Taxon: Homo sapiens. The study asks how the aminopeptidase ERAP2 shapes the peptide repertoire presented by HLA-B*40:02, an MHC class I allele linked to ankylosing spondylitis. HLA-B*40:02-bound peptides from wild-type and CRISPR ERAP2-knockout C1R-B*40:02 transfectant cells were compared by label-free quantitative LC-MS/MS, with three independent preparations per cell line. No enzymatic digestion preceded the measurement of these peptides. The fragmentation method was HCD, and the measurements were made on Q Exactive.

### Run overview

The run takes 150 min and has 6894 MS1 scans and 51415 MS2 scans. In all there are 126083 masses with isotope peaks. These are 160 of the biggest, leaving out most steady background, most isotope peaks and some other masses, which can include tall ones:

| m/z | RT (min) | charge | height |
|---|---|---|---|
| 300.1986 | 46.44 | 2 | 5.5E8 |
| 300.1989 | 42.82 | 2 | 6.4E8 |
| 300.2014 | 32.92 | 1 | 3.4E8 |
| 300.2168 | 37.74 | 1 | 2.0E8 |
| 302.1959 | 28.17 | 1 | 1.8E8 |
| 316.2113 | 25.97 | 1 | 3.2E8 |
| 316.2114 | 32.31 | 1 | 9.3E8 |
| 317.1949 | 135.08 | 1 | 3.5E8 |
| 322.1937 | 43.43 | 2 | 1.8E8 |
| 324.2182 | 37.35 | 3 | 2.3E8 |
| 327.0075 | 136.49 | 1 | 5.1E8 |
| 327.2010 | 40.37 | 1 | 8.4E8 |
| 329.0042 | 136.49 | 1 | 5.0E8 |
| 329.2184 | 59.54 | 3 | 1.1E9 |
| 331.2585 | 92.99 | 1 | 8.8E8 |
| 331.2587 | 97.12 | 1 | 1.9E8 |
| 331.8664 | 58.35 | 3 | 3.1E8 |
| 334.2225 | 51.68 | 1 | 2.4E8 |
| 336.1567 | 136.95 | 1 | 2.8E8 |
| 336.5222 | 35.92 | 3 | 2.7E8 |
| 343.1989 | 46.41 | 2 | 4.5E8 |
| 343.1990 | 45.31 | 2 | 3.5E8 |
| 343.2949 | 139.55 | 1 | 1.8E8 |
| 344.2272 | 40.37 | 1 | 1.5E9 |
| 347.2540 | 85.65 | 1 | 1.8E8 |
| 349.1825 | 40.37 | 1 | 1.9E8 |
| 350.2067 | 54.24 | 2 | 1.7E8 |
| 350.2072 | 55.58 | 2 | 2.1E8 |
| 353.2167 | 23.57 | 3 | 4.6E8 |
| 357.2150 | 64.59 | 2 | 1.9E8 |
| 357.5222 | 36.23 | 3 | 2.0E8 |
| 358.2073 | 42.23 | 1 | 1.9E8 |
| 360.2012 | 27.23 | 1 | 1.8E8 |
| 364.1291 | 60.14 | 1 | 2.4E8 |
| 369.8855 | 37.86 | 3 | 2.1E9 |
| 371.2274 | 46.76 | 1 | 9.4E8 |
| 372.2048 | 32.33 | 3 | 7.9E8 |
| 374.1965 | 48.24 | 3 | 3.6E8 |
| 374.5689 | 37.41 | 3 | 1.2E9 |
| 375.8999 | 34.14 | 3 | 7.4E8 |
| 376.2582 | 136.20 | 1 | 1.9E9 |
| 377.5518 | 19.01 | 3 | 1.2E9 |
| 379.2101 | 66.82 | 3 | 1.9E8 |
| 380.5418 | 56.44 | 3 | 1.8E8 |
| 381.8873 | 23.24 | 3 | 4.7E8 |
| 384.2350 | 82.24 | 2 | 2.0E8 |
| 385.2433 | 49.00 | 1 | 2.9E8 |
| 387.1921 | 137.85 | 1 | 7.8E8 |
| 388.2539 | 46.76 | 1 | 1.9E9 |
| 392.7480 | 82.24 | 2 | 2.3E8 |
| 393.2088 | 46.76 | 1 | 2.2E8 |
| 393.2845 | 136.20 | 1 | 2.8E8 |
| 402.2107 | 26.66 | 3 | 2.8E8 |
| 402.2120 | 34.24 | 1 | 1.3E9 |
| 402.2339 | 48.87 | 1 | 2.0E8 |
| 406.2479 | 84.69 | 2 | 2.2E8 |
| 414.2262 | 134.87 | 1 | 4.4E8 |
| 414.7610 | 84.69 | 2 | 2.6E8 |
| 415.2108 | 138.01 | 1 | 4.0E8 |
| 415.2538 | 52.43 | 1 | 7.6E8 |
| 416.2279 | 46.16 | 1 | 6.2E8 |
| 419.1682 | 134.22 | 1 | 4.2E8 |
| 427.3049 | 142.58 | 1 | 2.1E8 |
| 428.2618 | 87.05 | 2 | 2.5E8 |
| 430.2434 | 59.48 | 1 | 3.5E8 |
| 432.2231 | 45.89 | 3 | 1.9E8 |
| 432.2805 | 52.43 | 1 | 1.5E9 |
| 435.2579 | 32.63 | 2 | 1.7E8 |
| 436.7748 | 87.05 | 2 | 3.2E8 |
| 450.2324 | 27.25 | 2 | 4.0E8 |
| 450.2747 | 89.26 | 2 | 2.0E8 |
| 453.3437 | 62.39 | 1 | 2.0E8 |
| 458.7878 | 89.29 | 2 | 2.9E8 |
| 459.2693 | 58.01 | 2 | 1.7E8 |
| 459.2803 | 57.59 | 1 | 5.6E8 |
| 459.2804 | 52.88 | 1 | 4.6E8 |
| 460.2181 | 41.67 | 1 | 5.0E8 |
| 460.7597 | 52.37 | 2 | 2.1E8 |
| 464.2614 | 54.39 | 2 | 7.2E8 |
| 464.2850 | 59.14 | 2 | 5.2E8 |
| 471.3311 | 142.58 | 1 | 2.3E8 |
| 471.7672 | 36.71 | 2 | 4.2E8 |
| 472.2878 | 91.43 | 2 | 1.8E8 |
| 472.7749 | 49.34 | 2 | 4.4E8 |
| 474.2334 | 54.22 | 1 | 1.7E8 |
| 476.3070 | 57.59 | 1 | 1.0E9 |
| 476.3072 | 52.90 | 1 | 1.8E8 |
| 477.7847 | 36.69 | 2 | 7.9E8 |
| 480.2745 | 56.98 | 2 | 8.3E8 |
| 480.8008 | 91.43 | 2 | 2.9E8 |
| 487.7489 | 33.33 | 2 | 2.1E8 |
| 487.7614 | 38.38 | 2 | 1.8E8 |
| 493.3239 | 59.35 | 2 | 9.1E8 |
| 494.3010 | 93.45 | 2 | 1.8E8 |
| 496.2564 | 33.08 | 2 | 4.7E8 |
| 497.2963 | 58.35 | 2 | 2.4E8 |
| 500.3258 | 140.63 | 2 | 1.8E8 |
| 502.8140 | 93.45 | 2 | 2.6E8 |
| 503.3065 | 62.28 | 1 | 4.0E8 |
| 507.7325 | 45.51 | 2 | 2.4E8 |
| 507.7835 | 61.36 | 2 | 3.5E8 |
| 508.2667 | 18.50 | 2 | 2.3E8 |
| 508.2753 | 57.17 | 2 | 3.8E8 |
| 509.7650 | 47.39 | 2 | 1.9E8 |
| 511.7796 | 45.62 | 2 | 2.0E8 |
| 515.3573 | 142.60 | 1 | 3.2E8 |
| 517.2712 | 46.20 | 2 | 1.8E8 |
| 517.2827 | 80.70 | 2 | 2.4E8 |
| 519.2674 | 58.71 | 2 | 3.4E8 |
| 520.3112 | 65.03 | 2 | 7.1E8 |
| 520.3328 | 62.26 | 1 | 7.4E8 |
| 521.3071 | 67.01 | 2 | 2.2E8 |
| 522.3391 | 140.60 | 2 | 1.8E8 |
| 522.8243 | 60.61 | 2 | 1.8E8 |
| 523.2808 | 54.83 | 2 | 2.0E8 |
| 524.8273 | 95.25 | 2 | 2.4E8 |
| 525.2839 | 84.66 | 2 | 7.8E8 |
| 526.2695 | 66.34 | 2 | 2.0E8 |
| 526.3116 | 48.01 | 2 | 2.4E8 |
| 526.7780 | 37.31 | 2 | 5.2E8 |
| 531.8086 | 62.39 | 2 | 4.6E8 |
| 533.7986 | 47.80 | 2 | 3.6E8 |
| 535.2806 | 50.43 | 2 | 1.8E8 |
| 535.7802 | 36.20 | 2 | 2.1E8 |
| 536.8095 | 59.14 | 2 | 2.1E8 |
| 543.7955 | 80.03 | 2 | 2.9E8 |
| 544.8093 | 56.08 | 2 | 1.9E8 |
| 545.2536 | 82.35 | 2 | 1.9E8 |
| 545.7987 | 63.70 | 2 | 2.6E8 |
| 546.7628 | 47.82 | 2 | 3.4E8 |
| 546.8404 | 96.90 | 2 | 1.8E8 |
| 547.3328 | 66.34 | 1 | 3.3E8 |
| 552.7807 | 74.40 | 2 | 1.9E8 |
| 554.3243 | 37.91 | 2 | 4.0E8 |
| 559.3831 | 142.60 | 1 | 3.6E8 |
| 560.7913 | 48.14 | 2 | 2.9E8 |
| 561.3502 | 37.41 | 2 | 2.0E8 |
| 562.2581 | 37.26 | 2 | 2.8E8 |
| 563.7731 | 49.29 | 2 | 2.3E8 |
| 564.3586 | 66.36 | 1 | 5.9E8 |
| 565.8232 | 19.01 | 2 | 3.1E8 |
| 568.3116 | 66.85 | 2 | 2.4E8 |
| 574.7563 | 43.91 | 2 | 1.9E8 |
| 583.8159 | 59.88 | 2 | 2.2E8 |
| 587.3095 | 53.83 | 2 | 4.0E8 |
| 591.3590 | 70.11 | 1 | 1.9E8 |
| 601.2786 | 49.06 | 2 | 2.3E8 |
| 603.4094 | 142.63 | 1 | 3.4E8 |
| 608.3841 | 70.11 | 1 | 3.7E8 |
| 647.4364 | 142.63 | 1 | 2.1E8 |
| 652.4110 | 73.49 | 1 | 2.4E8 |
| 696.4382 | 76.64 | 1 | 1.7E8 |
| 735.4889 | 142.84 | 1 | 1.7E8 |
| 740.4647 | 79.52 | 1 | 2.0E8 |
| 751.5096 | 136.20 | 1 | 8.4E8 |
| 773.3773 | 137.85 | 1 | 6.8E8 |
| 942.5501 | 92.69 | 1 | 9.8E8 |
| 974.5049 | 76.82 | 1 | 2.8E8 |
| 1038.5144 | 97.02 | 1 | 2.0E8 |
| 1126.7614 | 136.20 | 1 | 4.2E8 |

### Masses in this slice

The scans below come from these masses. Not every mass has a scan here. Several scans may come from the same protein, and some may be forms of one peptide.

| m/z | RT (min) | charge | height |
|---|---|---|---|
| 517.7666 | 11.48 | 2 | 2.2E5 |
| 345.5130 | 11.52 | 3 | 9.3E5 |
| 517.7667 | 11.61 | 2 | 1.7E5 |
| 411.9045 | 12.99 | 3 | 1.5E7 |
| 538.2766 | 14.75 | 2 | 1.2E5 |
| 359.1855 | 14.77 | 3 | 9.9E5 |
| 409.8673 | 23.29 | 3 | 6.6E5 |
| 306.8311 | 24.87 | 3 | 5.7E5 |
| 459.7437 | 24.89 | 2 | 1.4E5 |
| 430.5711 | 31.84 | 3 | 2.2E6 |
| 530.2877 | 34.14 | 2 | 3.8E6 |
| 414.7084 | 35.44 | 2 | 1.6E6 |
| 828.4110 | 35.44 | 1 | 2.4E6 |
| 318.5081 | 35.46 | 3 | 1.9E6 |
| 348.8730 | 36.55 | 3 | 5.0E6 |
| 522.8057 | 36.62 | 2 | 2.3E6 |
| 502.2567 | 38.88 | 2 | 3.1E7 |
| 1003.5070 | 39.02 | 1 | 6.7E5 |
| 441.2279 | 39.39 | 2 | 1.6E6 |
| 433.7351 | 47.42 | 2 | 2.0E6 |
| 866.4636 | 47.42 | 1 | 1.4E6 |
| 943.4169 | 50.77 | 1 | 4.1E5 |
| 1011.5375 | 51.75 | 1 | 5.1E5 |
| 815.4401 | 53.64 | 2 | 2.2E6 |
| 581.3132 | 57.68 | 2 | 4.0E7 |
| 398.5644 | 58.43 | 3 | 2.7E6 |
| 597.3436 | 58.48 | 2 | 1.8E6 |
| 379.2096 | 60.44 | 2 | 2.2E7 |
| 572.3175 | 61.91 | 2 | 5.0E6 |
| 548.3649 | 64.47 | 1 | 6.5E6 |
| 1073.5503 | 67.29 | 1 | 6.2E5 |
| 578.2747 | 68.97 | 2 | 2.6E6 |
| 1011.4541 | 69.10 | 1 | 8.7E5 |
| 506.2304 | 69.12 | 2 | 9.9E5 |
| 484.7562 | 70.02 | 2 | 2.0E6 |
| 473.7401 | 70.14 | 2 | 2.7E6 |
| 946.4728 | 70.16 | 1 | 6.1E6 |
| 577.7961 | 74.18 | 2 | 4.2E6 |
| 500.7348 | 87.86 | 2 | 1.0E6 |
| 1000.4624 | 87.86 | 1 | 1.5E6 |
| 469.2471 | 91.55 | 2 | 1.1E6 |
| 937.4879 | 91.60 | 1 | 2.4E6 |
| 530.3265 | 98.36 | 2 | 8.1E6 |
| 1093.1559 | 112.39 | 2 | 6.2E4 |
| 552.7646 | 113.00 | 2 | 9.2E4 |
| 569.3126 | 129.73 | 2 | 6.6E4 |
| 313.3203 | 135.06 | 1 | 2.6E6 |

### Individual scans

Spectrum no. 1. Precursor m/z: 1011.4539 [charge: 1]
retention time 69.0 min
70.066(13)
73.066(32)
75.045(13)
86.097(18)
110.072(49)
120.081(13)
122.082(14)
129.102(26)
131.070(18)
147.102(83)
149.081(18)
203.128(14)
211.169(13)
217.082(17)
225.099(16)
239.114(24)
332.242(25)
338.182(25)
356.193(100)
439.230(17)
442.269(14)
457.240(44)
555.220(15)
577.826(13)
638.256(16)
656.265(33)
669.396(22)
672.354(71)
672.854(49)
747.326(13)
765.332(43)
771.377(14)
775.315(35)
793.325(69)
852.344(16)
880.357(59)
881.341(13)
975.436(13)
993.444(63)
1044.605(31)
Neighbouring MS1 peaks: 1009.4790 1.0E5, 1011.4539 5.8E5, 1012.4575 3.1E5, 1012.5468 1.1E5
Top candidate: (-17.03)-QEWQTHSL (confident, 99%)
From: CLIP-associating protein 1 (CLASP1, Q7Z460) (or a close relative)
Peaks accounted for: 86.097 = imm L/I | 110.072 = imm H | 225.099 = internal-HS | 239.114 = internal-TH | 338.182 = y3-H2O | 356.193 = y3 | 439.230 = y4-H2O | 457.240 = y4 | 555.220 = b4 | 638.256 = b5-H2O | 656.265 = b5 | 765.332 = a6 | 771.377 = y6 | 775.315 = b6-H2O | 793.325 = b6 | 880.357 = b7 | 993.444 = p-H2O

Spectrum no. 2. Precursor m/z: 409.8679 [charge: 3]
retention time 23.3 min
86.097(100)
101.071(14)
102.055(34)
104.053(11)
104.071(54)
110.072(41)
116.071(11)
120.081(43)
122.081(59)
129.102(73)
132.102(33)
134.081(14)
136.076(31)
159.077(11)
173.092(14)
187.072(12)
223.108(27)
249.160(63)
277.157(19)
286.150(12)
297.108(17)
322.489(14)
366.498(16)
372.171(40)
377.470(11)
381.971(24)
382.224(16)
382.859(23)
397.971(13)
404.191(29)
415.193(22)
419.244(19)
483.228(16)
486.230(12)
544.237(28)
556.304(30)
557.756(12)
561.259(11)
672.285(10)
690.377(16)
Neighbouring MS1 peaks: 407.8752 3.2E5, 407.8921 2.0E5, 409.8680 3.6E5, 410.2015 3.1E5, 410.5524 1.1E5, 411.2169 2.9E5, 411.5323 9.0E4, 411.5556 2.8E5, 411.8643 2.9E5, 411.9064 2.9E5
Top candidate: REEEQHRML (confident, 99%)
From: Aryl hydrocarbon receptor repressor (AHRR, A9YTQ3)
Peaks accounted for: 86.097 = imm L/I | 101.071 = imm Q | 102.055 = imm E | 104.053 = imm M | 110.072 = imm H | 132.102 = y1 | 286.150 = b2 | 404.191 = p-NH3(3+) | 415.193 = b3 | 419.244 = y3 | 483.228 = b7(2+) | 544.237 = b4 | 556.304 = y4 | 672.285 = b5

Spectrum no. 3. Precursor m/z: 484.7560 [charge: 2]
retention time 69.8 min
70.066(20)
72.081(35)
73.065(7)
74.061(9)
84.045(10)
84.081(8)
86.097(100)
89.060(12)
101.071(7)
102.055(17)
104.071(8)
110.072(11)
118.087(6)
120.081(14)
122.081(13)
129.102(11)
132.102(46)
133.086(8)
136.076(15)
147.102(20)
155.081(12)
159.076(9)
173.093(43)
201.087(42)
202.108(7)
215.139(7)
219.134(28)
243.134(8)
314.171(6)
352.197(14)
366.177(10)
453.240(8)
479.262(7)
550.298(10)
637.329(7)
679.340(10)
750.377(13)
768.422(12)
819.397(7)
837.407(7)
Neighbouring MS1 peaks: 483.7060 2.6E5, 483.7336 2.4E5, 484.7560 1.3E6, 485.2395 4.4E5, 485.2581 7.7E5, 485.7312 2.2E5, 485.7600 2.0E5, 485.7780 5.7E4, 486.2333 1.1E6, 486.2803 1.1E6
Top candidate: AELDHLASL (confident, 99%)
From: Aryl hydrocarbon receptor repressor (AHRR, A9YTQ3)
Peaks accounted for: 84.045 = imm E-H2O | 86.097 = imm L/I | 102.055 = imm E | 110.072 = imm H | 132.102 = y1 | 159.076 = internal-AS | 173.093 = a2 | 201.087 = b2 | 215.139 = internal-EL-CO | 219.134 = y2 | 243.134 = internal-EL | 314.171 = b3 | 366.177 = internal-LDH | 479.262 = internal-LDHL | 637.329 = y6-H2O | 679.340 = b6 | 750.377 = b7 | 768.422 = y7 | 819.397 = b8-H2O | 837.407 = b8

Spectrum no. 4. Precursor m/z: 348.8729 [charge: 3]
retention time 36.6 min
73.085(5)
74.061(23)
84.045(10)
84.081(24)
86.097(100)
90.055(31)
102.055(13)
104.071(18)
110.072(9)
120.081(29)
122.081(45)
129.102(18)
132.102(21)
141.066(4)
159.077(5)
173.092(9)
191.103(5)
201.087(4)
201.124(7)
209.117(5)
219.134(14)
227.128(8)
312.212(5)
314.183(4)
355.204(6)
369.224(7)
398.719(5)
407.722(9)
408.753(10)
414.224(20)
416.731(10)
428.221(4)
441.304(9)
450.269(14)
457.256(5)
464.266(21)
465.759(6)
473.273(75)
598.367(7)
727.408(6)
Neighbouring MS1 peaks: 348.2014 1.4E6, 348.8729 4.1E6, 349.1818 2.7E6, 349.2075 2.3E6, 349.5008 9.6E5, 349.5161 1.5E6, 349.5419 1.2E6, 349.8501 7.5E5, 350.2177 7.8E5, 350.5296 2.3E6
Top candidate: VERIAKESL (confident, 99%)
From: CLIP-associating protein 1 (CLASP1, Q7Z460)
Peaks accounted for: 84.045 = imm E-H2O | 84.081 = imm K-NH3 | 86.097 = imm L/I | 102.055 = imm E | 132.102 = y1 | 201.124 = a2 | 219.134 = y2 | 408.753 = y7(2+) | 457.256 = b8(2+) | 464.266 = y8-H2O(2+) | 473.273 = y8(2+)

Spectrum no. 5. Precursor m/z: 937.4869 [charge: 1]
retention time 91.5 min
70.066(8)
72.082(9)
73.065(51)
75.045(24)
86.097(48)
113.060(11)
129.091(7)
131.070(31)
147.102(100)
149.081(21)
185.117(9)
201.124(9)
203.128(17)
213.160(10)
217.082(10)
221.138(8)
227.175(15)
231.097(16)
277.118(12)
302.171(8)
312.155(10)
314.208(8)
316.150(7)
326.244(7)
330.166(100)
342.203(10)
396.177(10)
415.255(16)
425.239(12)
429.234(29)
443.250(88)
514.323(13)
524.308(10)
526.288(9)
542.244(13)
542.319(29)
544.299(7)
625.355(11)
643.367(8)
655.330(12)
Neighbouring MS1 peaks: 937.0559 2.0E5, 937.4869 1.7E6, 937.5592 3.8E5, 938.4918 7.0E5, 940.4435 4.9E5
Top candidate: TDILVTEF (fairly confident, 95%)
From: Voltage-dependent P/Q-type calcium channel subunit alpha-1A (CACNA1A, O00555)
Peaks accounted for: 72.082 = imm V | 86.097 = imm L/I | 201.124 = internal-VT | 213.160 = internal-LV | 217.082 = b2 | 227.175 = internal-IL | 231.097 = internal-TE | 277.118 = y2-H2O | 302.171 = a3 | 314.208 = internal-LVT | 326.244 = internal-ILV | 330.166 = b3 | 342.203 = internal-DIL | 396.177 = y3 | 415.255 = a4 | 425.239 = b4-H2O | 443.250 = b4 | 514.323 = a5 | 524.308 = b5-H2O | 542.319 = b5 | 625.355 = b6-H2O | 643.367 = b6

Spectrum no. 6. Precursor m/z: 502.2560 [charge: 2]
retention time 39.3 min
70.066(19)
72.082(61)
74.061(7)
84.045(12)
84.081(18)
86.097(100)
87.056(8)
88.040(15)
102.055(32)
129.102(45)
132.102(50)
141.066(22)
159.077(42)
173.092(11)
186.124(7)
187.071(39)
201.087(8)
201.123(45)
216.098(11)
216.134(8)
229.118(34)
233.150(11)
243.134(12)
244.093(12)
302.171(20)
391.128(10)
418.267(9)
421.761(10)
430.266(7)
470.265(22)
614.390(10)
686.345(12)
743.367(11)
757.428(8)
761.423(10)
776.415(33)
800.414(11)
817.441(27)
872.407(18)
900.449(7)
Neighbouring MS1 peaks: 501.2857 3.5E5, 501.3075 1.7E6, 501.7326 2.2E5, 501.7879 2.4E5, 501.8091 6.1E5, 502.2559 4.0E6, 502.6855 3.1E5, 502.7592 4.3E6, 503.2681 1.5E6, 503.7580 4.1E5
Top candidate: GESKLGGNEI (fairly confident, 90%)
From: Dolichol-phosphate mannosyltransferase subunit 1 (DPM1, O60762)
Peaks accounted for: 84.045 = imm E-H2O | 84.081 = imm K-NH3 | 86.097 = imm L/I | 87.056 = imm N | 102.055 = imm E | 132.102 = y1 | 159.077 = a2 | 187.071 = b2 | 243.134 = y2-H2O | 743.367 = b8 | 800.414 = y8-NH3 | 817.441 = y8 | 872.407 = b9

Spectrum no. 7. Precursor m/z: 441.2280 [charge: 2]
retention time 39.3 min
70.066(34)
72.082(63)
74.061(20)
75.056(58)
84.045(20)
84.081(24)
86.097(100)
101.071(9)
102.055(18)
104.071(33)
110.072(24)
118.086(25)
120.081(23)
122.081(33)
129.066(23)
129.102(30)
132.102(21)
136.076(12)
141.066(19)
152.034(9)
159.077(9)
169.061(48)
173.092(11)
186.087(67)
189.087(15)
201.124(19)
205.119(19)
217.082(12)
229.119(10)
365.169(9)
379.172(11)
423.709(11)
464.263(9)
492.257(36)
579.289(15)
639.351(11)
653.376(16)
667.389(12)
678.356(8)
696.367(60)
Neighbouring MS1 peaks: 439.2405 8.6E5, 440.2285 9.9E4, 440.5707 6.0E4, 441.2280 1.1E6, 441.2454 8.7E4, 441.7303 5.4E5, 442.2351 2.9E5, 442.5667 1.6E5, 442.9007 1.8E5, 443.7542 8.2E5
Top candidate: GQGPSHLSV (leaning, 80%)
From: E3 ubiquitin-protein ligase UBR4 (UBR4, Q5T4S7), if the peptide is right
Peaks accounted for: 70.066 = imm P | 72.082 = imm V | 84.045 = imm Q-NH3 | 86.097 = imm L/I | 101.071 = imm Q | 110.072 = imm H | 118.086 = y1 | 169.061 = b2-NH3 | 186.087 = b2 | 201.124 = internal-LS | 205.119 = y2 | 379.172 = internal-GPSH | 639.351 = y6 | 678.356 = y7-H2O | 696.367 = y7

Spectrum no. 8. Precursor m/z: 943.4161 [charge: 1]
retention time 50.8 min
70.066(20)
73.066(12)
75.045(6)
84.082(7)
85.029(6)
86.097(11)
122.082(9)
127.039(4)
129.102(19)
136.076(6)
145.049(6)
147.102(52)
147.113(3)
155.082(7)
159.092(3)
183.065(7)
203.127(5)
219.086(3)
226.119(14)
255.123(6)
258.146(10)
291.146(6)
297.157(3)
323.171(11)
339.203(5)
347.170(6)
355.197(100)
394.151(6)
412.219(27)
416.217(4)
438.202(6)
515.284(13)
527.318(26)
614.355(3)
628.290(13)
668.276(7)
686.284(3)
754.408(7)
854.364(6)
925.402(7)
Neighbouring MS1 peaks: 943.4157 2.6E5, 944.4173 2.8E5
Top candidate: WETDGPPAA (confident, 98%)
From: E3 ubiquitin-protein ligase UBR4 (UBR4, Q5T4S7)
Peaks accounted for: 70.066 = imm P | 155.082 = internal-GP | 159.092 = imm W | 258.146 = y3 | 323.171 = internal-GPPA | 355.197 = y4 | 412.219 = y5 | 628.290 = y7 | 668.276 = b6-H2O | 686.284 = b6 | 854.364 = b8 | 925.402 = p-H2O

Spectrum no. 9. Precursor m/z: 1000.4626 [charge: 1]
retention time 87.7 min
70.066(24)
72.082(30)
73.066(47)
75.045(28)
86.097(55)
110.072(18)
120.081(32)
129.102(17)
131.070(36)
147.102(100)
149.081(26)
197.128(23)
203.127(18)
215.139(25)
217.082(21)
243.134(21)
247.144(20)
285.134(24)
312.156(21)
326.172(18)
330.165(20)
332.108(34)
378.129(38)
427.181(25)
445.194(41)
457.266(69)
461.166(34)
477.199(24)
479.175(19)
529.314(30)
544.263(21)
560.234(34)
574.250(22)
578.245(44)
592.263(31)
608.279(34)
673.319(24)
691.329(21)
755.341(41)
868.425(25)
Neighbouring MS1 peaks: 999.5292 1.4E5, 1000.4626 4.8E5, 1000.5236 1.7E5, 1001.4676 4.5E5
Top candidate: VFDDTLGSF (confident, 99%)
From: AT-rich interactive domain-containing protein 2 (ARID2, Q68CP9)
Peaks accounted for: 72.082 = imm V | 86.097 = imm L/I | 120.081 = imm F | 247.144 = b2 | 312.156 = internal-DTL-H2O | 330.165 = internal-DTL | 332.108 = internal-DDT | 378.129 = internal-FDD | 445.194 = internal-DDTL | 477.199 = b4 | 479.175 = internal-FDDT | 560.234 = b5-H2O | 578.245 = b5 | 673.319 = b6-H2O | 691.329 = b6

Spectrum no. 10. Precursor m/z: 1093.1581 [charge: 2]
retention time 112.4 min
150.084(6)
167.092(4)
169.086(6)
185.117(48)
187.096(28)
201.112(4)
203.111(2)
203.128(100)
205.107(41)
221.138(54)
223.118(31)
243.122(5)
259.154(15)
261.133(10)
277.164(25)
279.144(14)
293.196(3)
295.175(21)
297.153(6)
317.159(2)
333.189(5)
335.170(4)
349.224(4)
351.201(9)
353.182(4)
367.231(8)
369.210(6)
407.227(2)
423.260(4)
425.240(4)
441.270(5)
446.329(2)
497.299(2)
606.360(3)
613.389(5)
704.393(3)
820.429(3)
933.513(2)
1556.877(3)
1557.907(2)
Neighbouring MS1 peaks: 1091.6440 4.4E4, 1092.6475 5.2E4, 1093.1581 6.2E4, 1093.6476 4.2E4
Top candidate: unassigned

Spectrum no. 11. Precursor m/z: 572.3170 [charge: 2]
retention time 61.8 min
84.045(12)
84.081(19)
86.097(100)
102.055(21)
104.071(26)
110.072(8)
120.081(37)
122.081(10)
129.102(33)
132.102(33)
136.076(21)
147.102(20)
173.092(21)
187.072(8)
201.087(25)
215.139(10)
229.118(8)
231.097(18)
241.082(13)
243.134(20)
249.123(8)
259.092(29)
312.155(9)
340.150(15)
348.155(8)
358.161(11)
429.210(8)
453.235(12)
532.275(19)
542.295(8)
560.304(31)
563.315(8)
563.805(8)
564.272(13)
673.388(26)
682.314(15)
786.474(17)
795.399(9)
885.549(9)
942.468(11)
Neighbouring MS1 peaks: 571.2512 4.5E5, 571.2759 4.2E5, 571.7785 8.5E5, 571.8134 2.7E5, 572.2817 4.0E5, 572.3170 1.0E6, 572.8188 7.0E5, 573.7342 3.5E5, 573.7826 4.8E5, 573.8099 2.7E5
Top candidate: EEVLIKNGEI (confident, 99%)
From: ATR-interacting protein (ATRIP, Q8WXE1)
Peaks accounted for: 84.045 = imm E-H2O | 84.081 = imm K-NH3 | 86.097 = imm L/I | 102.055 = a1 | 132.102 = y1 | 187.072 = internal-GE | 229.118 = internal-EV | 231.097 = a2 | 241.082 = b2-H2O | 243.134 = y2-H2O | 259.092 = b2 | 340.150 = b3-H2O | 358.161 = b3 | 429.210 = internal-KNGE | 453.235 = b4-H2O | 542.295 = y5-H2O | 560.304 = y5 | 563.315 = p-H2O(2+) | 563.805 = p-NH3(2+) | 673.388 = y6 | 786.474 = y7 | 885.549 = y8

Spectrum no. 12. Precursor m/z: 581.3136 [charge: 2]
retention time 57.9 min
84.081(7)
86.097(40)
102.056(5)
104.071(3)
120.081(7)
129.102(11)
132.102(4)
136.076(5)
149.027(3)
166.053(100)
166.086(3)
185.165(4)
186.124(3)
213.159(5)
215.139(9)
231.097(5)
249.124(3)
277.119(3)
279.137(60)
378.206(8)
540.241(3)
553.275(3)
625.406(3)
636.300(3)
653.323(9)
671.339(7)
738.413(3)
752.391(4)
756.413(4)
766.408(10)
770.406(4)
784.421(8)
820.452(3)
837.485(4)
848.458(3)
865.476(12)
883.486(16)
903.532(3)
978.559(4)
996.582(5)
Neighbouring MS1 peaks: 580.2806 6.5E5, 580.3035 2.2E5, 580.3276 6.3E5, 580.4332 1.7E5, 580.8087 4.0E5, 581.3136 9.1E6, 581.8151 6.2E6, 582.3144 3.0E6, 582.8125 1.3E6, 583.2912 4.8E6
Top candidate: EEGKNIIVIM(+15.99) (confident, 99%)
From: E3 ubiquitin-protein ligase UBR4 (UBR4, Q5T4S7)
Peaks accounted for: 84.081 = imm K-NH3 | 86.097 = imm L/I | 102.056 = a1 | 166.053 = y1 | 185.165 = internal-IV-CO | 186.124 = internal-GK | 213.159 = internal-IV | 215.139 = y2-CH4SO | 231.097 = a2 | 279.137 = y2 | 378.206 = y3 | 540.241 = b5-H2O | 653.323 = b6-H2O | 671.339 = b6 | 766.408 = b7-H2O | 784.421 = b7 | 865.476 = b8-H2O | 883.486 = b8 | 903.532 = y8 | 978.559 = b9-H2O | 996.582 = b9

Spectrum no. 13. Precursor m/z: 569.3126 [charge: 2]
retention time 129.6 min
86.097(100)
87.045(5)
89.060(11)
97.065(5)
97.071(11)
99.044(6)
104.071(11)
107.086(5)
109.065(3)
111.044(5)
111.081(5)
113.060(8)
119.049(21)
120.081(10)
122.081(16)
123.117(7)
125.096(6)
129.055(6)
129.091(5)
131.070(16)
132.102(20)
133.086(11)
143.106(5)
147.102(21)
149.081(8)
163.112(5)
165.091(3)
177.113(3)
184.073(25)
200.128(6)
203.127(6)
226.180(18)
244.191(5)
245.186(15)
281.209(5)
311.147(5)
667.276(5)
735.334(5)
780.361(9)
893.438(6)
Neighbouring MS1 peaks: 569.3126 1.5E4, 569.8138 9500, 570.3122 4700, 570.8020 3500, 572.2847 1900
Top candidate: FENEFLLLL (confident, 99%)
From: Active breakpoint cluster region-related protein (ABR, Q12979)
Peaks accounted for: 86.097 = imm L/I | 120.081 = imm F | 132.102 = y1 | 245.186 = y2 | 667.276 = b5 | 780.361 = b6 | 893.438 = b7

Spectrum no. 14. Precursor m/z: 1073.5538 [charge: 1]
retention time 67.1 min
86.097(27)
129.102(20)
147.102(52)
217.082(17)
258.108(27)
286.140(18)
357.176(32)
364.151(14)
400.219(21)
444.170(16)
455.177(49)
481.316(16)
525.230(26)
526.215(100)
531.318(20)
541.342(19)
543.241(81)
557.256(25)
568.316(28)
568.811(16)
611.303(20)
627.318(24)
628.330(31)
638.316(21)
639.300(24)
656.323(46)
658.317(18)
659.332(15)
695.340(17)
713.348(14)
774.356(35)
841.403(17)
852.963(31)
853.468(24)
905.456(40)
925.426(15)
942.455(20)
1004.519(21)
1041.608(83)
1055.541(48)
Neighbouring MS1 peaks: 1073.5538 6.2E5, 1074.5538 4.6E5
Top candidate: QEVDAIGQTL (fairly confident, 90%)
From: Deoxyhypusine hydroxylase (DOHH, Q9BU89)
Peaks accounted for: 86.097 = imm L/I | 258.108 = b2 | 286.140 = internal-VDA | 357.176 = b3 | 400.219 = y4-H2O | 525.230 = b5-H2O | 526.215 = b5-NH3 | 531.318 = y5 | 543.241 = b5 | 628.330 = a6 | 638.316 = b6-H2O | 639.300 = b6-NH3 | 656.323 = b6 | 695.340 = b7-H2O | 713.348 = b7 | 841.403 = b8 | 925.426 = b9-NH3 | 942.455 = b9 | 1055.541 = p-H2O

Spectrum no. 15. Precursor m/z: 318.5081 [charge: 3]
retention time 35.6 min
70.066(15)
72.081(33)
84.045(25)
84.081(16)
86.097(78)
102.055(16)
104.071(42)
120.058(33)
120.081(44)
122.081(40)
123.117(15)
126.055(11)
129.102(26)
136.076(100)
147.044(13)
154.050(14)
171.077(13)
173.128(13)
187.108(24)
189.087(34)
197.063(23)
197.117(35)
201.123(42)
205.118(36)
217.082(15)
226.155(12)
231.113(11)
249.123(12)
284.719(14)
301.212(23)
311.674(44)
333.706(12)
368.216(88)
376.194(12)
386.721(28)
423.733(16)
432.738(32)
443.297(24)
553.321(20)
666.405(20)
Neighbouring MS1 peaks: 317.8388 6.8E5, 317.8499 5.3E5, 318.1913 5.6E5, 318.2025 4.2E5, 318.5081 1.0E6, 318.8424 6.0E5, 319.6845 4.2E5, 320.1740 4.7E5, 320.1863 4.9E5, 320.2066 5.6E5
Top candidate: YEFAPKKA (tentative, 50%)
From: Oligoribonuclease, mitochondrial (REXO2, Q9Y3B8), if the peptide is right
Peaks accounted for: 70.066 = imm P | 84.045 = imm E-H2O | 84.081 = imm K-NH3 | 102.055 = imm E | 120.081 = imm F | 136.076 = imm Y | 201.123 = y2-NH3 | 386.721 = y7-H2O(2+) | 423.733 = b7-H2O(2+) | 432.738 = b7(2+) | 443.297 = y4

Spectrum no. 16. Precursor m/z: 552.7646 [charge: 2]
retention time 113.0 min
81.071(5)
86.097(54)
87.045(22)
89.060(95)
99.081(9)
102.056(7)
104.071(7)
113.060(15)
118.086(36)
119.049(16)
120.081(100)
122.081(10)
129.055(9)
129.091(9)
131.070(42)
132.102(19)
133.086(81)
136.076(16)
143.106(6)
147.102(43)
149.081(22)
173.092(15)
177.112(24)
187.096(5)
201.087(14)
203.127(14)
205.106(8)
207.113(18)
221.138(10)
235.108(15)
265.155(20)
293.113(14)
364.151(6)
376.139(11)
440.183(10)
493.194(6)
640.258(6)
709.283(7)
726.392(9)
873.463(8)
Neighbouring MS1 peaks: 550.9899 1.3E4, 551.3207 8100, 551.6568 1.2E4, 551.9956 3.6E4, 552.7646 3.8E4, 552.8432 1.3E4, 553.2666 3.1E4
Top candidate: AEYEFLSFV (confident, 99%)
From: Oligoribonuclease, mitochondrial (REXO2, Q9Y3B8)
Peaks accounted for: 86.097 = imm L/I | 102.056 = imm E | 118.086 = y1 | 120.081 = imm F | 136.076 = imm Y | 173.092 = a2 | 201.087 = b2 | 265.155 = y2 | 364.151 = b3 | 440.183 = internal-YEF | 493.194 = b4 | 640.258 = b5

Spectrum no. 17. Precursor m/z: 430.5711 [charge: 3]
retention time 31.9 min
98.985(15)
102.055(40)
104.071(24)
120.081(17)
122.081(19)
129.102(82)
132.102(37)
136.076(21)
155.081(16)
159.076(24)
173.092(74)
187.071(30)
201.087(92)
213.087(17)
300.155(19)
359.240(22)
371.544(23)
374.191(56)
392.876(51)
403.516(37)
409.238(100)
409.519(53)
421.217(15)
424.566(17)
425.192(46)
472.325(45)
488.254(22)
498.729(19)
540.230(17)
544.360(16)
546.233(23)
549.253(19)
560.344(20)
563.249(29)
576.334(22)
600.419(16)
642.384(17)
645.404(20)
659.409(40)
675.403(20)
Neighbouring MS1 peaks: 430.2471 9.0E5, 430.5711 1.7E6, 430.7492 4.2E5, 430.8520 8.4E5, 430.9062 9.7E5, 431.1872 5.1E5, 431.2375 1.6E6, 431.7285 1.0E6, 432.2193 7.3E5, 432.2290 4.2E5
Top candidate: REEMVTGAKRL (fairly confident, 90%)
From: E3 ubiquitin-protein ligase synoviolin (SYVN1, Q86TM6)
Peaks accounted for: 102.055 = imm E | 132.102 = y1 | 424.566 = p-H2O(3+) | 544.360 = y5 | 546.233 = b4 | 645.404 = y6

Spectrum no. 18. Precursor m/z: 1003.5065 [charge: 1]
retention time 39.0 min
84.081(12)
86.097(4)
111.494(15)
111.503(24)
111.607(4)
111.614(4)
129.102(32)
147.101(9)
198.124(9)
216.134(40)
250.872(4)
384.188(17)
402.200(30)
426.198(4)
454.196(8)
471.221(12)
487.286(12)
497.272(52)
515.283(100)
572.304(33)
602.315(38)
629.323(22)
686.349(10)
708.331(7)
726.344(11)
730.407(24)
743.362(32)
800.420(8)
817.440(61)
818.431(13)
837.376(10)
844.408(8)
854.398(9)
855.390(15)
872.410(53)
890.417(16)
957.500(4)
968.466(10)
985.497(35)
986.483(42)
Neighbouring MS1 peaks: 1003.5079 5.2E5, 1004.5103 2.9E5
Same neutral mass as scan 6, at another charge and at about the same time. Recurring here: that scan's b8, b9 and y8.
Top candidate: GESKLGGNEI (confident, 99%)
From: Dolichol-phosphate mannosyltransferase subunit 1 (DPM1, O60762)
Peaks accounted for: 84.081 = imm K-NH3 | 86.097 = imm L/I | 198.124 = internal-SK-H2O | 216.134 = internal-SK | 402.200 = b4 | 471.221 = y5-H2O | 487.286 = a5 | 497.272 = b5-H2O | 515.283 = b5 | 572.304 = b6 | 602.315 = y6 | 629.323 = b7 | 726.344 = b8-NH3 | 730.407 = y7 | 743.362 = b8 | 800.420 = y8-NH3 | 817.440 = y8 | 854.398 = b9-H2O | 855.390 = b9-NH3 | 872.410 = b9 | 985.497 = p-H2O | 986.483 = p-NH3

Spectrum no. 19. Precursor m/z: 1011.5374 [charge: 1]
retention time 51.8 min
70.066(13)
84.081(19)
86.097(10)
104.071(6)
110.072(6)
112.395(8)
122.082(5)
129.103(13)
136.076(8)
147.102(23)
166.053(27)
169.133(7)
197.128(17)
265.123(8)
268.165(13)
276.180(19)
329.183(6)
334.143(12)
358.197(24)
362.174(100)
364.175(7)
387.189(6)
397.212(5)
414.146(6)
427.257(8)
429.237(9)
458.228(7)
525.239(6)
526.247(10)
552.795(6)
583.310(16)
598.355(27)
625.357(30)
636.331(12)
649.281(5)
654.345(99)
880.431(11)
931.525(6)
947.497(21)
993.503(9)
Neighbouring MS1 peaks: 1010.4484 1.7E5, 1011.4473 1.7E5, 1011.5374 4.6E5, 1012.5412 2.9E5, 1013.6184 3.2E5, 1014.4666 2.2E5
Top candidate: KEEPVAPEL (confident, 99%)
From: Zinc finger protein 653 (ZNF653, Q96CK0)
Peaks accounted for: 70.066 = imm P | 84.081 = imm K-NH3 | 86.097 = imm L/I | 268.165 = internal-PVA | 358.197 = y3 | 387.189 = b3 | 397.212 = internal-EPVA | 429.237 = y4 | 583.310 = b5 | 625.357 = y6 | 636.331 = b6-H2O | 654.345 = b6 | 880.431 = b8

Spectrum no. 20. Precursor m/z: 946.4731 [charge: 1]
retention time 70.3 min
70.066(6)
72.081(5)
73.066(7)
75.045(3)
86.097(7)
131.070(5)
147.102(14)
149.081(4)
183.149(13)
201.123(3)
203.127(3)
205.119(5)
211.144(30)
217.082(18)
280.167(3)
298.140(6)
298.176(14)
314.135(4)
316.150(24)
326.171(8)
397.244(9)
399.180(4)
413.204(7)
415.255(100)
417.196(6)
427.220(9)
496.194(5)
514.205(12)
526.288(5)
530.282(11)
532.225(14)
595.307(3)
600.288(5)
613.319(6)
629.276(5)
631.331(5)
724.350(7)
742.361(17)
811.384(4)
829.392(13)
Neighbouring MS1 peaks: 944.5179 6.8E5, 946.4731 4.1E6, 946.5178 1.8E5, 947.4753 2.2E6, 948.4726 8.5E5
Top candidate: SEVTDPLSV (confident, 99%)
From: Peroxisomal targeting signal 1 receptor (PEX5, P50542)
Peaks accounted for: 70.066 = imm P | 72.081 = imm V | 86.097 = imm L/I | 183.149 = internal-PL-CO | 201.123 = internal-VT | 205.119 = y2 | 211.144 = internal-PL | 217.082 = b2 | 280.167 = internal-PLS-H2O | 298.176 = internal-PLS | 314.135 = internal-TDP | 316.150 = b3 | 326.171 = internal-DPL | 397.244 = y4-H2O | 413.204 = internal-VTDP | 415.255 = y4 | 417.196 = b4 | 427.220 = internal-TDPL | 530.282 = y5 | 532.225 = b5 | 613.319 = y6-H2O | 629.276 = b6 | 631.331 = y6 | 724.350 = b7-H2O | 742.361 = b7 | 811.384 = b8-H2O | 829.392 = b8

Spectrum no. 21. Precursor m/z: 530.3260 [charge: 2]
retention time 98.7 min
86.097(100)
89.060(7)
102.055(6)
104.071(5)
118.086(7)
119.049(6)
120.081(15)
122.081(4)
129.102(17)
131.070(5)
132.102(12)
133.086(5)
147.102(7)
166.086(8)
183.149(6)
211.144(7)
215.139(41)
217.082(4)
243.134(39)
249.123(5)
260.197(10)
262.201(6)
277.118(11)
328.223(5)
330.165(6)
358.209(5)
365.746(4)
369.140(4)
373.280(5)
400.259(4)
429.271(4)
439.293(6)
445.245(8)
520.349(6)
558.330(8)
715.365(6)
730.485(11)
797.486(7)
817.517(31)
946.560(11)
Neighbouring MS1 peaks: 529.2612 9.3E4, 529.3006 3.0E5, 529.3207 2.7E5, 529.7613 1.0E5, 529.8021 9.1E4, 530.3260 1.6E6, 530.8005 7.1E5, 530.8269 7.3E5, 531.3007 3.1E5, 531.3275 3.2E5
Top candidate: IESPLFLKL (confident, 99%)
From: COP9 signalosome complex subunit 6 (COPS6, Q7L5N1)
Peaks accounted for: 86.097 = imm L/I | 102.055 = imm E | 120.081 = imm F | 132.102 = y1 | 183.149 = internal-PL-CO | 211.144 = internal-PL | 215.139 = a2 | 217.082 = internal-ES | 243.134 = b2 | 260.197 = y2 | 330.165 = b3 | 358.209 = internal-PLF | 365.746 = y6(2+) | 373.280 = y3 | 400.259 = y7-H2O(2+) | 445.245 = internal-SPLF | 520.349 = y4 | 730.485 = y6 | 817.517 = y7 | 946.560 = y8

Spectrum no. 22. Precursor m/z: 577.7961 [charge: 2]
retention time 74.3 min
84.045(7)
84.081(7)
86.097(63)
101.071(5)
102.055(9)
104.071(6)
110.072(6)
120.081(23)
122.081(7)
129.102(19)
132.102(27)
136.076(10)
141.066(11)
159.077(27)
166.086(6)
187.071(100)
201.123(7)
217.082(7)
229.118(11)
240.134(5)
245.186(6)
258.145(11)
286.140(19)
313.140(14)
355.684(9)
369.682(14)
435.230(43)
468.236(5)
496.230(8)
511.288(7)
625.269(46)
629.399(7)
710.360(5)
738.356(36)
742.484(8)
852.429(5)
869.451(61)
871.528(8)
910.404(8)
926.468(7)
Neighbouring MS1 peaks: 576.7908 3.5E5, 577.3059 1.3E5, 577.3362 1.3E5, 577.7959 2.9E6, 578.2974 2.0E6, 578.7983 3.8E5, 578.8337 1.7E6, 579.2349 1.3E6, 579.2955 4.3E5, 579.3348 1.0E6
Top candidate: GEVPFNHEIL (confident, 99%)
From: COP9 signalosome complex subunit 6 (COPS6, Q7L5N1)
Peaks accounted for: 84.045 = imm E-H2O | 86.097 = imm L/I | 102.055 = imm E | 110.072 = imm H | 120.081 = imm F | 132.102 = y1 | 159.077 = a2 | 187.071 = b2 | 201.123 = internal-EV-CO | 229.118 = internal-EV | 245.186 = y2 | 258.145 = a3 | 286.140 = b3 | 435.230 = y7(2+) | 496.230 = internal-PFNH | 511.288 = y4 | 625.269 = internal-PFNHE | 738.356 = internal-PFNHEI | 852.429 = y7-NH3 | 869.451 = y7 | 910.404 = b8

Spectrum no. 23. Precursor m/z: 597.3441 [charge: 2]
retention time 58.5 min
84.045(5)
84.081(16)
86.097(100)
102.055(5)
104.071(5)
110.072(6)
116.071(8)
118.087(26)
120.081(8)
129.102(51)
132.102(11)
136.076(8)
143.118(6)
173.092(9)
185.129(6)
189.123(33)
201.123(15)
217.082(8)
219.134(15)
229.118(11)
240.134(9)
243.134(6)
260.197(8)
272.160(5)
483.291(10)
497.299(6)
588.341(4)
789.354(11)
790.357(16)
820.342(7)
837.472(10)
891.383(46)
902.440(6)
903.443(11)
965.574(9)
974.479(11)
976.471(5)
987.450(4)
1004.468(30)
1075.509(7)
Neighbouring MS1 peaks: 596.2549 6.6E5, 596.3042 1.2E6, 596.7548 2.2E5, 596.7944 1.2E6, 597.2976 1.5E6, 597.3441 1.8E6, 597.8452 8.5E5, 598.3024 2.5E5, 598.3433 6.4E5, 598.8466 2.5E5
Top candidate: VEKSLTFEKL (fairly confident, 90%)
From: Serpin B9 (SERPINB9, P50453)
Peaks accounted for: 84.045 = imm E-H2O | 84.081 = imm K-NH3 | 86.097 = imm L/I | 102.055 = imm E | 120.081 = imm F | 132.102 = y1 | 201.123 = a2 | 229.118 = b2 | 260.197 = y2 | 483.291 = y8(2+) | 588.341 = p-H2O(2+) | 837.472 = y7 | 965.574 = y8

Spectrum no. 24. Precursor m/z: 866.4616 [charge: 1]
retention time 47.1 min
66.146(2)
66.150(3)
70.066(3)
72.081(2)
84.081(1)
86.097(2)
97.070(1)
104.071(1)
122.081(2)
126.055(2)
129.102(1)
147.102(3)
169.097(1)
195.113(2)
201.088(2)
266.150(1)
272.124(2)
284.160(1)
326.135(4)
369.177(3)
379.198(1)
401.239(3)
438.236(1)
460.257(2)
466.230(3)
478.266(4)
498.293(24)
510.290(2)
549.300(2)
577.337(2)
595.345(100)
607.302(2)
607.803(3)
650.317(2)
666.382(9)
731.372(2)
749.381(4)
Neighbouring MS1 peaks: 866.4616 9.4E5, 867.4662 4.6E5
Top candidate: AEAPPPSVV (confident, 99%)
From: Probable ATP-dependent RNA helicase DDX17 (DDX17, Q92841)
Peaks accounted for: 70.066 = imm P | 72.081 = imm V | 169.097 = internal-AP | 195.113 = internal-PP | 201.088 = b2 | 266.150 = internal-APP | 272.124 = b3 | 284.160 = internal-PSV | 369.177 = b4 | 379.198 = internal-PPPS | 401.239 = y4 | 438.236 = a5 | 466.230 = b5 | 478.266 = internal-PPPSV | 498.293 = y5 | 577.337 = y6-H2O | 595.345 = y6 | 650.317 = b7 | 666.382 = y7 | 731.372 = b8-H2O | 749.381 = b8

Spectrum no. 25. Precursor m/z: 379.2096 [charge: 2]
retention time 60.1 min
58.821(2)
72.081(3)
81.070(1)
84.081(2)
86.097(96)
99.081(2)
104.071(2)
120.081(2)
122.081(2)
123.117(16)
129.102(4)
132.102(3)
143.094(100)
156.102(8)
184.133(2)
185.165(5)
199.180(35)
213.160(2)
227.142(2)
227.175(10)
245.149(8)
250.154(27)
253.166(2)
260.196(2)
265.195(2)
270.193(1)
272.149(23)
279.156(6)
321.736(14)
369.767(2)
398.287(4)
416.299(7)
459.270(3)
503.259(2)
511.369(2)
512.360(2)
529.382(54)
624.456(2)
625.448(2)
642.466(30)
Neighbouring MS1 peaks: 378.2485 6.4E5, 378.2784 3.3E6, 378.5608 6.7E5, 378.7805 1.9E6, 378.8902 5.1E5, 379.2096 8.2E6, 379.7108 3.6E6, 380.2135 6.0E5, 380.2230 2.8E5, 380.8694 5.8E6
Top candidate: not identified

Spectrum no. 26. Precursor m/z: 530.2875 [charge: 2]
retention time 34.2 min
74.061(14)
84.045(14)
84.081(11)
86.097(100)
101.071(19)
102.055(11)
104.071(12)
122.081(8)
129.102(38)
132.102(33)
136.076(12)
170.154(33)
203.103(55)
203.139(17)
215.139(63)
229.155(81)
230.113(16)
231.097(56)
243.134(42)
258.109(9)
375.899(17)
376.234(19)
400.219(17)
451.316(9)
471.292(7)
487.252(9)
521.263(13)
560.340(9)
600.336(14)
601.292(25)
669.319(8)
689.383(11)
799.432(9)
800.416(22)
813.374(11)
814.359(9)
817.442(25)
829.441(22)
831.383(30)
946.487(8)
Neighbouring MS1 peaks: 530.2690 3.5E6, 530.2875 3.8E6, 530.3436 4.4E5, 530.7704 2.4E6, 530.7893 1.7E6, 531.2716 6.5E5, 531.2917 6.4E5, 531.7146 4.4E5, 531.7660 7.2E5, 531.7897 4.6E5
Top candidate: LEQEKTQAL (confident, 99%)
From: ATR-interacting protein (ATRIP, Q8WXE1)
Peaks accounted for: 74.061 = imm T | 84.045 = imm E-H2O | 84.081 = imm K-NH3 | 86.097 = imm L/I | 101.071 = imm Q | 102.055 = imm E | 132.102 = y1 | 203.139 = y2 | 215.139 = a2 | 243.134 = b2 | 400.219 = y7-H2O(2+) | 487.252 = internal-QEKT | 560.340 = y5 | 689.383 = y6 | 799.432 = y7-H2O | 800.416 = y7-NH3 | 817.442 = y7 | 946.487 = y8

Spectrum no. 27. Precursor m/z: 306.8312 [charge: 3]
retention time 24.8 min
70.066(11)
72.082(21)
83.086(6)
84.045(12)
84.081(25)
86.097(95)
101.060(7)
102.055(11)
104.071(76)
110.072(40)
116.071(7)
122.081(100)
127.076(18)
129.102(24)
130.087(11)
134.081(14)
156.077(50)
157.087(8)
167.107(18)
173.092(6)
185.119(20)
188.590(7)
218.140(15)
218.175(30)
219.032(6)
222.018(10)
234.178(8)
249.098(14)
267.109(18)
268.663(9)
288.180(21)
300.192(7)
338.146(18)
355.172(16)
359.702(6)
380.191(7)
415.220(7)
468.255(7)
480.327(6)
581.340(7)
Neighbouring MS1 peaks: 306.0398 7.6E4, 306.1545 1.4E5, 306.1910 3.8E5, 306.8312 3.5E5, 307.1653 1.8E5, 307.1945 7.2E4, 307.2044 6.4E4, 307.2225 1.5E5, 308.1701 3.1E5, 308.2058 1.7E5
Top candidate: AEHLIAQH (confident, 99%)
From: COP9 signalosome complex subunit 6 (COPS6, Q7L5N1)
Peaks accounted for: 84.045 = imm E-H2O | 86.097 = imm L/I | 102.055 = imm E | 110.072 = imm H | 156.077 = y1 | 173.092 = a2 | 267.109 = y2-NH3 | 338.146 = b3 | 355.172 = y3 | 359.702 = y6(2+) | 380.191 = internal-EHL | 415.220 = y7-H2O(2+) | 468.255 = y4 | 581.340 = y5

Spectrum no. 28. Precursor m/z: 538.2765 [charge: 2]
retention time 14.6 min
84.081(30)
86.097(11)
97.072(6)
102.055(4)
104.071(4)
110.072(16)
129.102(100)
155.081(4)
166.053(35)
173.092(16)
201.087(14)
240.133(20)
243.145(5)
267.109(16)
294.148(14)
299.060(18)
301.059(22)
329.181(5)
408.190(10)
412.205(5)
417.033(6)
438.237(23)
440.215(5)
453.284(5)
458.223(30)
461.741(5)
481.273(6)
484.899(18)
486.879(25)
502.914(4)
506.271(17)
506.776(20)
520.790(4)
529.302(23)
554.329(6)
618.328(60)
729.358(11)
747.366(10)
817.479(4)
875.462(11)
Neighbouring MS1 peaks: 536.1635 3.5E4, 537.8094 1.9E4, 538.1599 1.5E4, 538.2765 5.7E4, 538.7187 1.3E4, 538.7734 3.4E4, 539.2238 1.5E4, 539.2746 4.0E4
Top candidate: AEKEPINKM(+15.99) (confident, 99%)
From: Active breakpoint cluster region-related protein (ABR, Q12979)
Peaks accounted for: 84.081 = imm K-NH3 | 86.097 = imm L/I | 102.055 = imm E | 166.053 = y1 | 173.092 = a2 | 201.087 = b2 | 294.148 = y2 | 329.181 = b3 | 408.190 = y3 | 438.237 = y7(2+) | 440.215 = b4-H2O | 453.284 = internal-PINK | 458.223 = b4 | 554.329 = y5-CH4SO | 618.328 = y5 | 729.358 = y6-H2O | 747.366 = y6 | 875.462 = y7

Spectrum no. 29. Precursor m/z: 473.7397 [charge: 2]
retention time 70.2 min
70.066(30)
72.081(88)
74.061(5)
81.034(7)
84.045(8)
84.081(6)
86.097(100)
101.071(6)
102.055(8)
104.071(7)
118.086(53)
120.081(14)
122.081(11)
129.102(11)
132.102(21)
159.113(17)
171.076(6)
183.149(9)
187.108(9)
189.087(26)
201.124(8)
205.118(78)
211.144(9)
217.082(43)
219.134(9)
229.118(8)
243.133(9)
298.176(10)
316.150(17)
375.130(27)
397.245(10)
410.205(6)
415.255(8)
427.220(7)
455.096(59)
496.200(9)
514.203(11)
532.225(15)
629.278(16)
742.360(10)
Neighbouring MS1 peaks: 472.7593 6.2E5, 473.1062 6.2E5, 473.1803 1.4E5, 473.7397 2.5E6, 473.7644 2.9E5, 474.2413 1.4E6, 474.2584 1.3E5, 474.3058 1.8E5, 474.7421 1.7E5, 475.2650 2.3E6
The same neutral mass as scan 20, at another charge and at about the same time. The peaks in common include that scan's b2, b3, b5, b6, b7, y2 and y4.
Top candidate: SEVTDPLSV (confident, 99%)
From: Peroxisomal targeting signal 1 receptor (PEX5, P50542)
Peaks accounted for: 70.066 = imm P | 72.081 = imm V | 74.061 = imm T | 84.045 = imm E-H2O | 86.097 = imm L/I | 102.055 = imm E | 118.086 = y1 | 183.149 = internal-PL-CO | 187.108 = y2-H2O | 189.087 = a2 | 201.124 = internal-VT | 205.118 = y2 | 211.144 = internal-PL | 217.082 = b2 | 229.118 = internal-EV | 298.176 = internal-PLS | 316.150 = b3 | 397.245 = y4-H2O | 415.255 = y4 | 427.220 = internal-TDPL | 532.225 = b5 | 629.278 = b6 | 742.360 = b7

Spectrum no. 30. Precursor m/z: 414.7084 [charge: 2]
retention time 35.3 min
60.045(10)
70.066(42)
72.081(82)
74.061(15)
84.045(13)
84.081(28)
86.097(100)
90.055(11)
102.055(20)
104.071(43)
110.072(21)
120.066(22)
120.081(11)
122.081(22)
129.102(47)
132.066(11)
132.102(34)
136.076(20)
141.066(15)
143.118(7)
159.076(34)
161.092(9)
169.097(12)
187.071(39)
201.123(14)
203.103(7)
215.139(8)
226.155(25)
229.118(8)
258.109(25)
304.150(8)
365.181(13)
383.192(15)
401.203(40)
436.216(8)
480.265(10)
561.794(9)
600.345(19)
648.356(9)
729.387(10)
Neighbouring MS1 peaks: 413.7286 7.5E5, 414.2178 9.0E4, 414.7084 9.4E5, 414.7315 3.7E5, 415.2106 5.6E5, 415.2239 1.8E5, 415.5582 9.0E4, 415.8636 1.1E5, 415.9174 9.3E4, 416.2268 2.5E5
Top candidate: GEAVAPPST (confident, 98%)
From: E3 ubiquitin-protein ligase synoviolin (SYVN1, Q86TM6)
Peaks accounted for: 60.045 = imm S | 70.066 = imm P | 72.081 = imm V | 74.061 = imm T | 84.045 = imm E-H2O | 102.055 = y1-H2O | 120.066 = y1 | 159.076 = a2 | 187.071 = b2 | 258.109 = b3 | 304.150 = y3 | 383.192 = y4-H2O | 401.203 = y4

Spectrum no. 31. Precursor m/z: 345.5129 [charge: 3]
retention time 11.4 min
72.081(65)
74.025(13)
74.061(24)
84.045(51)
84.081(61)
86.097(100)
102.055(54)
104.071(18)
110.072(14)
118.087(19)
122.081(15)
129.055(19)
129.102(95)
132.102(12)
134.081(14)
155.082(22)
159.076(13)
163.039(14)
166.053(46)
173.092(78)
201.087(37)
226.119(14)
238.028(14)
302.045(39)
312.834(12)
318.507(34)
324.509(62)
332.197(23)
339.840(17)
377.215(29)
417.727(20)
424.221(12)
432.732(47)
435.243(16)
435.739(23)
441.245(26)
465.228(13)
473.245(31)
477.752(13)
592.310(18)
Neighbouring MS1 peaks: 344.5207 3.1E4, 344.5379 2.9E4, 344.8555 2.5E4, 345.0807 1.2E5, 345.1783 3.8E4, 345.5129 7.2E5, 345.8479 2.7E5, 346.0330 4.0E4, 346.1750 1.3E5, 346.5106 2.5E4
Top candidate: AENKAKINM(+15.99) (fairly confident, 90%)
From: G2/mitotic-specific cyclin-B1 (CCNB1, P14635)
Peaks accounted for: 84.045 = imm E-H2O | 84.081 = imm K-NH3 | 86.097 = imm L/I | 102.055 = imm E | 166.053 = y1 | 173.092 = a2 | 201.087 = b2 | 339.840 = p-NH3(3+) | 417.727 = y7(2+) | 435.243 = b8(2+) | 473.245 = y8-H2O(2+) | 592.310 = y5

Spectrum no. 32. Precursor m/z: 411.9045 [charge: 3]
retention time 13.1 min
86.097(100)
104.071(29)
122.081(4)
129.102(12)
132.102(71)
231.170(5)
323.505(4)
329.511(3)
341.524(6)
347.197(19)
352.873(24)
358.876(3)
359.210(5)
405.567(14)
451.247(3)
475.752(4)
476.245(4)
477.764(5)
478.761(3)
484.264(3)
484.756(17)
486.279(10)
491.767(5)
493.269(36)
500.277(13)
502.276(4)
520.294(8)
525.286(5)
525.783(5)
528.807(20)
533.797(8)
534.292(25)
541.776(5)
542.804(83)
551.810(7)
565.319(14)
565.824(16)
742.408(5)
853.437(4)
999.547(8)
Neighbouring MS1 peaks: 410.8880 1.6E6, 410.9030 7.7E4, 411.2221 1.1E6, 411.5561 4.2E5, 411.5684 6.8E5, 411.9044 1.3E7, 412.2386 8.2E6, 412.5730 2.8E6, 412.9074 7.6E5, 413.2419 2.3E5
Top candidate: none found

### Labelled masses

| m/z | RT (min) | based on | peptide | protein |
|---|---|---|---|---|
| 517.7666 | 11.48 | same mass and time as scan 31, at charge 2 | AENKAKINM(+15.99) | CCNB1 |
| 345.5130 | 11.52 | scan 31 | AENKAKINM(+15.99) | CCNB1 |
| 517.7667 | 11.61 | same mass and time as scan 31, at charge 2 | AENKAKINM(+15.99) | CCNB1 |
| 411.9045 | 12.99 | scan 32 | unknown | - |
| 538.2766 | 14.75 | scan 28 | AEKEPINKM(+15.99) | ABR |
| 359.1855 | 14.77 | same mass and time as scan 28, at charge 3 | AEKEPINKM(+15.99) | ABR |
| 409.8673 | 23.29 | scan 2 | REEEQHRML | AHRR |
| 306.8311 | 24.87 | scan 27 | AEHLIAQH | COPS6 |
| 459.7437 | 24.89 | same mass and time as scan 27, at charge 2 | AEHLIAQH | COPS6 |
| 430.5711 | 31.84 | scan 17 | REEMVTGAKRL | SYVN1 |
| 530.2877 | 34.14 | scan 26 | LEQEKTQAL | ATRIP |
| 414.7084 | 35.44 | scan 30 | GEAVAPPST | SYVN1 |
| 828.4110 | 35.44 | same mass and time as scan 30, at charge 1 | GEAVAPPST | SYVN1 |
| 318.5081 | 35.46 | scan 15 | YEFAPKKA (uncertain) | REXO2, if the peptide is right |
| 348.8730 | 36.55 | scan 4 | VERIAKESL | CLASP1 |
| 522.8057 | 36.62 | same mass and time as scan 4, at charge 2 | VERIAKESL | CLASP1 |
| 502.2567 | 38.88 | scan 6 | GESKLGGNEI | DPM1 |
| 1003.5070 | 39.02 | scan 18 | GESKLGGNEI | DPM1 |
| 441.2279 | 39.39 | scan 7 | GQGPSHLSV (uncertain) | UBR4, if the peptide is right |
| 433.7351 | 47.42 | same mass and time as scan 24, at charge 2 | AEAPPPSVV | DDX17 |
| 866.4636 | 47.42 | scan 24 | AEAPPPSVV | DDX17 |
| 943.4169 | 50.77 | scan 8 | WETDGPPAA | UBR4 |
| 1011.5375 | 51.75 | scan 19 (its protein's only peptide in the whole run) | KEEPVAPEL | ZNF653 (rests on one peptide) |
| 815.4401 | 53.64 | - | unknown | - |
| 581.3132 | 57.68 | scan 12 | EEGKNIIVIM(+15.99) | UBR4 |
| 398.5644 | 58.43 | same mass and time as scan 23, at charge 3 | VEKSLTFEKL | SERPINB9 |
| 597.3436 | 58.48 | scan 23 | VEKSLTFEKL | SERPINB9 |
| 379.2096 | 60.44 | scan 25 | unknown | - |
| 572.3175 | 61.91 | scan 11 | EEVLIKNGEI | ATRIP |
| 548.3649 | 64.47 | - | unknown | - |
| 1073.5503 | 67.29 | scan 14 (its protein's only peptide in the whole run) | QEVDAIGQTL | DOHH (rests on one peptide) |
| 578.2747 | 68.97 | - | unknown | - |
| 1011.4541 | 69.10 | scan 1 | (-17.03)-QEWQTHSL | CLASP1 (or a close relative) |
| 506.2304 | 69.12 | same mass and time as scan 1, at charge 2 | (-17.03)-QEWQTHSL | CLASP1 (or a close relative) |
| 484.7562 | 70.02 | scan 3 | AELDHLASL | AHRR |
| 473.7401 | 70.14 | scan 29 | SEVTDPLSV | PEX5 |
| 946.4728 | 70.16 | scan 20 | SEVTDPLSV | PEX5 |
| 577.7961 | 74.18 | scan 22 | GEVPFNHEIL | COPS6 |
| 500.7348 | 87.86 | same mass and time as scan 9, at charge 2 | VFDDTLGSF | ARID2 |
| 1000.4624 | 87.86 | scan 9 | VFDDTLGSF | ARID2 |
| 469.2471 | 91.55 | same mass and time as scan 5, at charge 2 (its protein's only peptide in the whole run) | TDILVTEF | CACNA1A (rests on one peptide) |
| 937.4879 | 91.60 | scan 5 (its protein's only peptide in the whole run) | TDILVTEF | CACNA1A (rests on one peptide) |
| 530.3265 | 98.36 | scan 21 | IESPLFLKL | COPS6 |
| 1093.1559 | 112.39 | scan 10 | unknown | - |
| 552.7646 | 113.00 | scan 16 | AEYEFLSFV | REXO2 |
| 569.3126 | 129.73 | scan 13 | FENEFLLLL | ABR |
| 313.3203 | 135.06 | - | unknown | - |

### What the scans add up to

- Scans 1 and 4: 2 peptides of CLIP-associating protein 1 (CLASP1, Q7Z460). These scans cover residues 473-480 and 1450-1458 of its 1538 residues. 1 of the peptides could also come from a close relative.
- Scans 2 and 3: 2 peptides of Aryl hydrocarbon receptor repressor (AHRR, A9YTQ3). These scans cover residues 46-54 and 377-385 of its 701 residues.
- Scans 8 and 12: 2 peptides of E3 ubiquitin-protein ligase UBR4 (UBR4, Q5T4S7). These scans cover residues 500-508 and 2055-2064 of its 5183 residues. Scan 7 may belong here too.
- Scans 11 and 26: 2 peptides of ATR-interacting protein (ATRIP, Q8WXE1). These scans cover residues 133-142 and 166-174 of its 791 residues.
- Scans 13 and 28: 2 peptides of Active breakpoint cluster region-related protein (ABR, Q12979). These scans cover residues 412-420 and 783-791 of its 859 residues.
- Scans 17 and 30: 2 peptides of E3 ubiquitin-protein ligase synoviolin (SYVN1, Q86TM6). These scans cover residues 295-305 and 401-409 of its 617 residues.
- Scans 21, 22 and 27: 3 peptides of COP9 signalosome complex subunit 6 (COPS6, Q7L5N1). These scans cover residues 146-154, 218-225 and 248-257 of its 327 residues.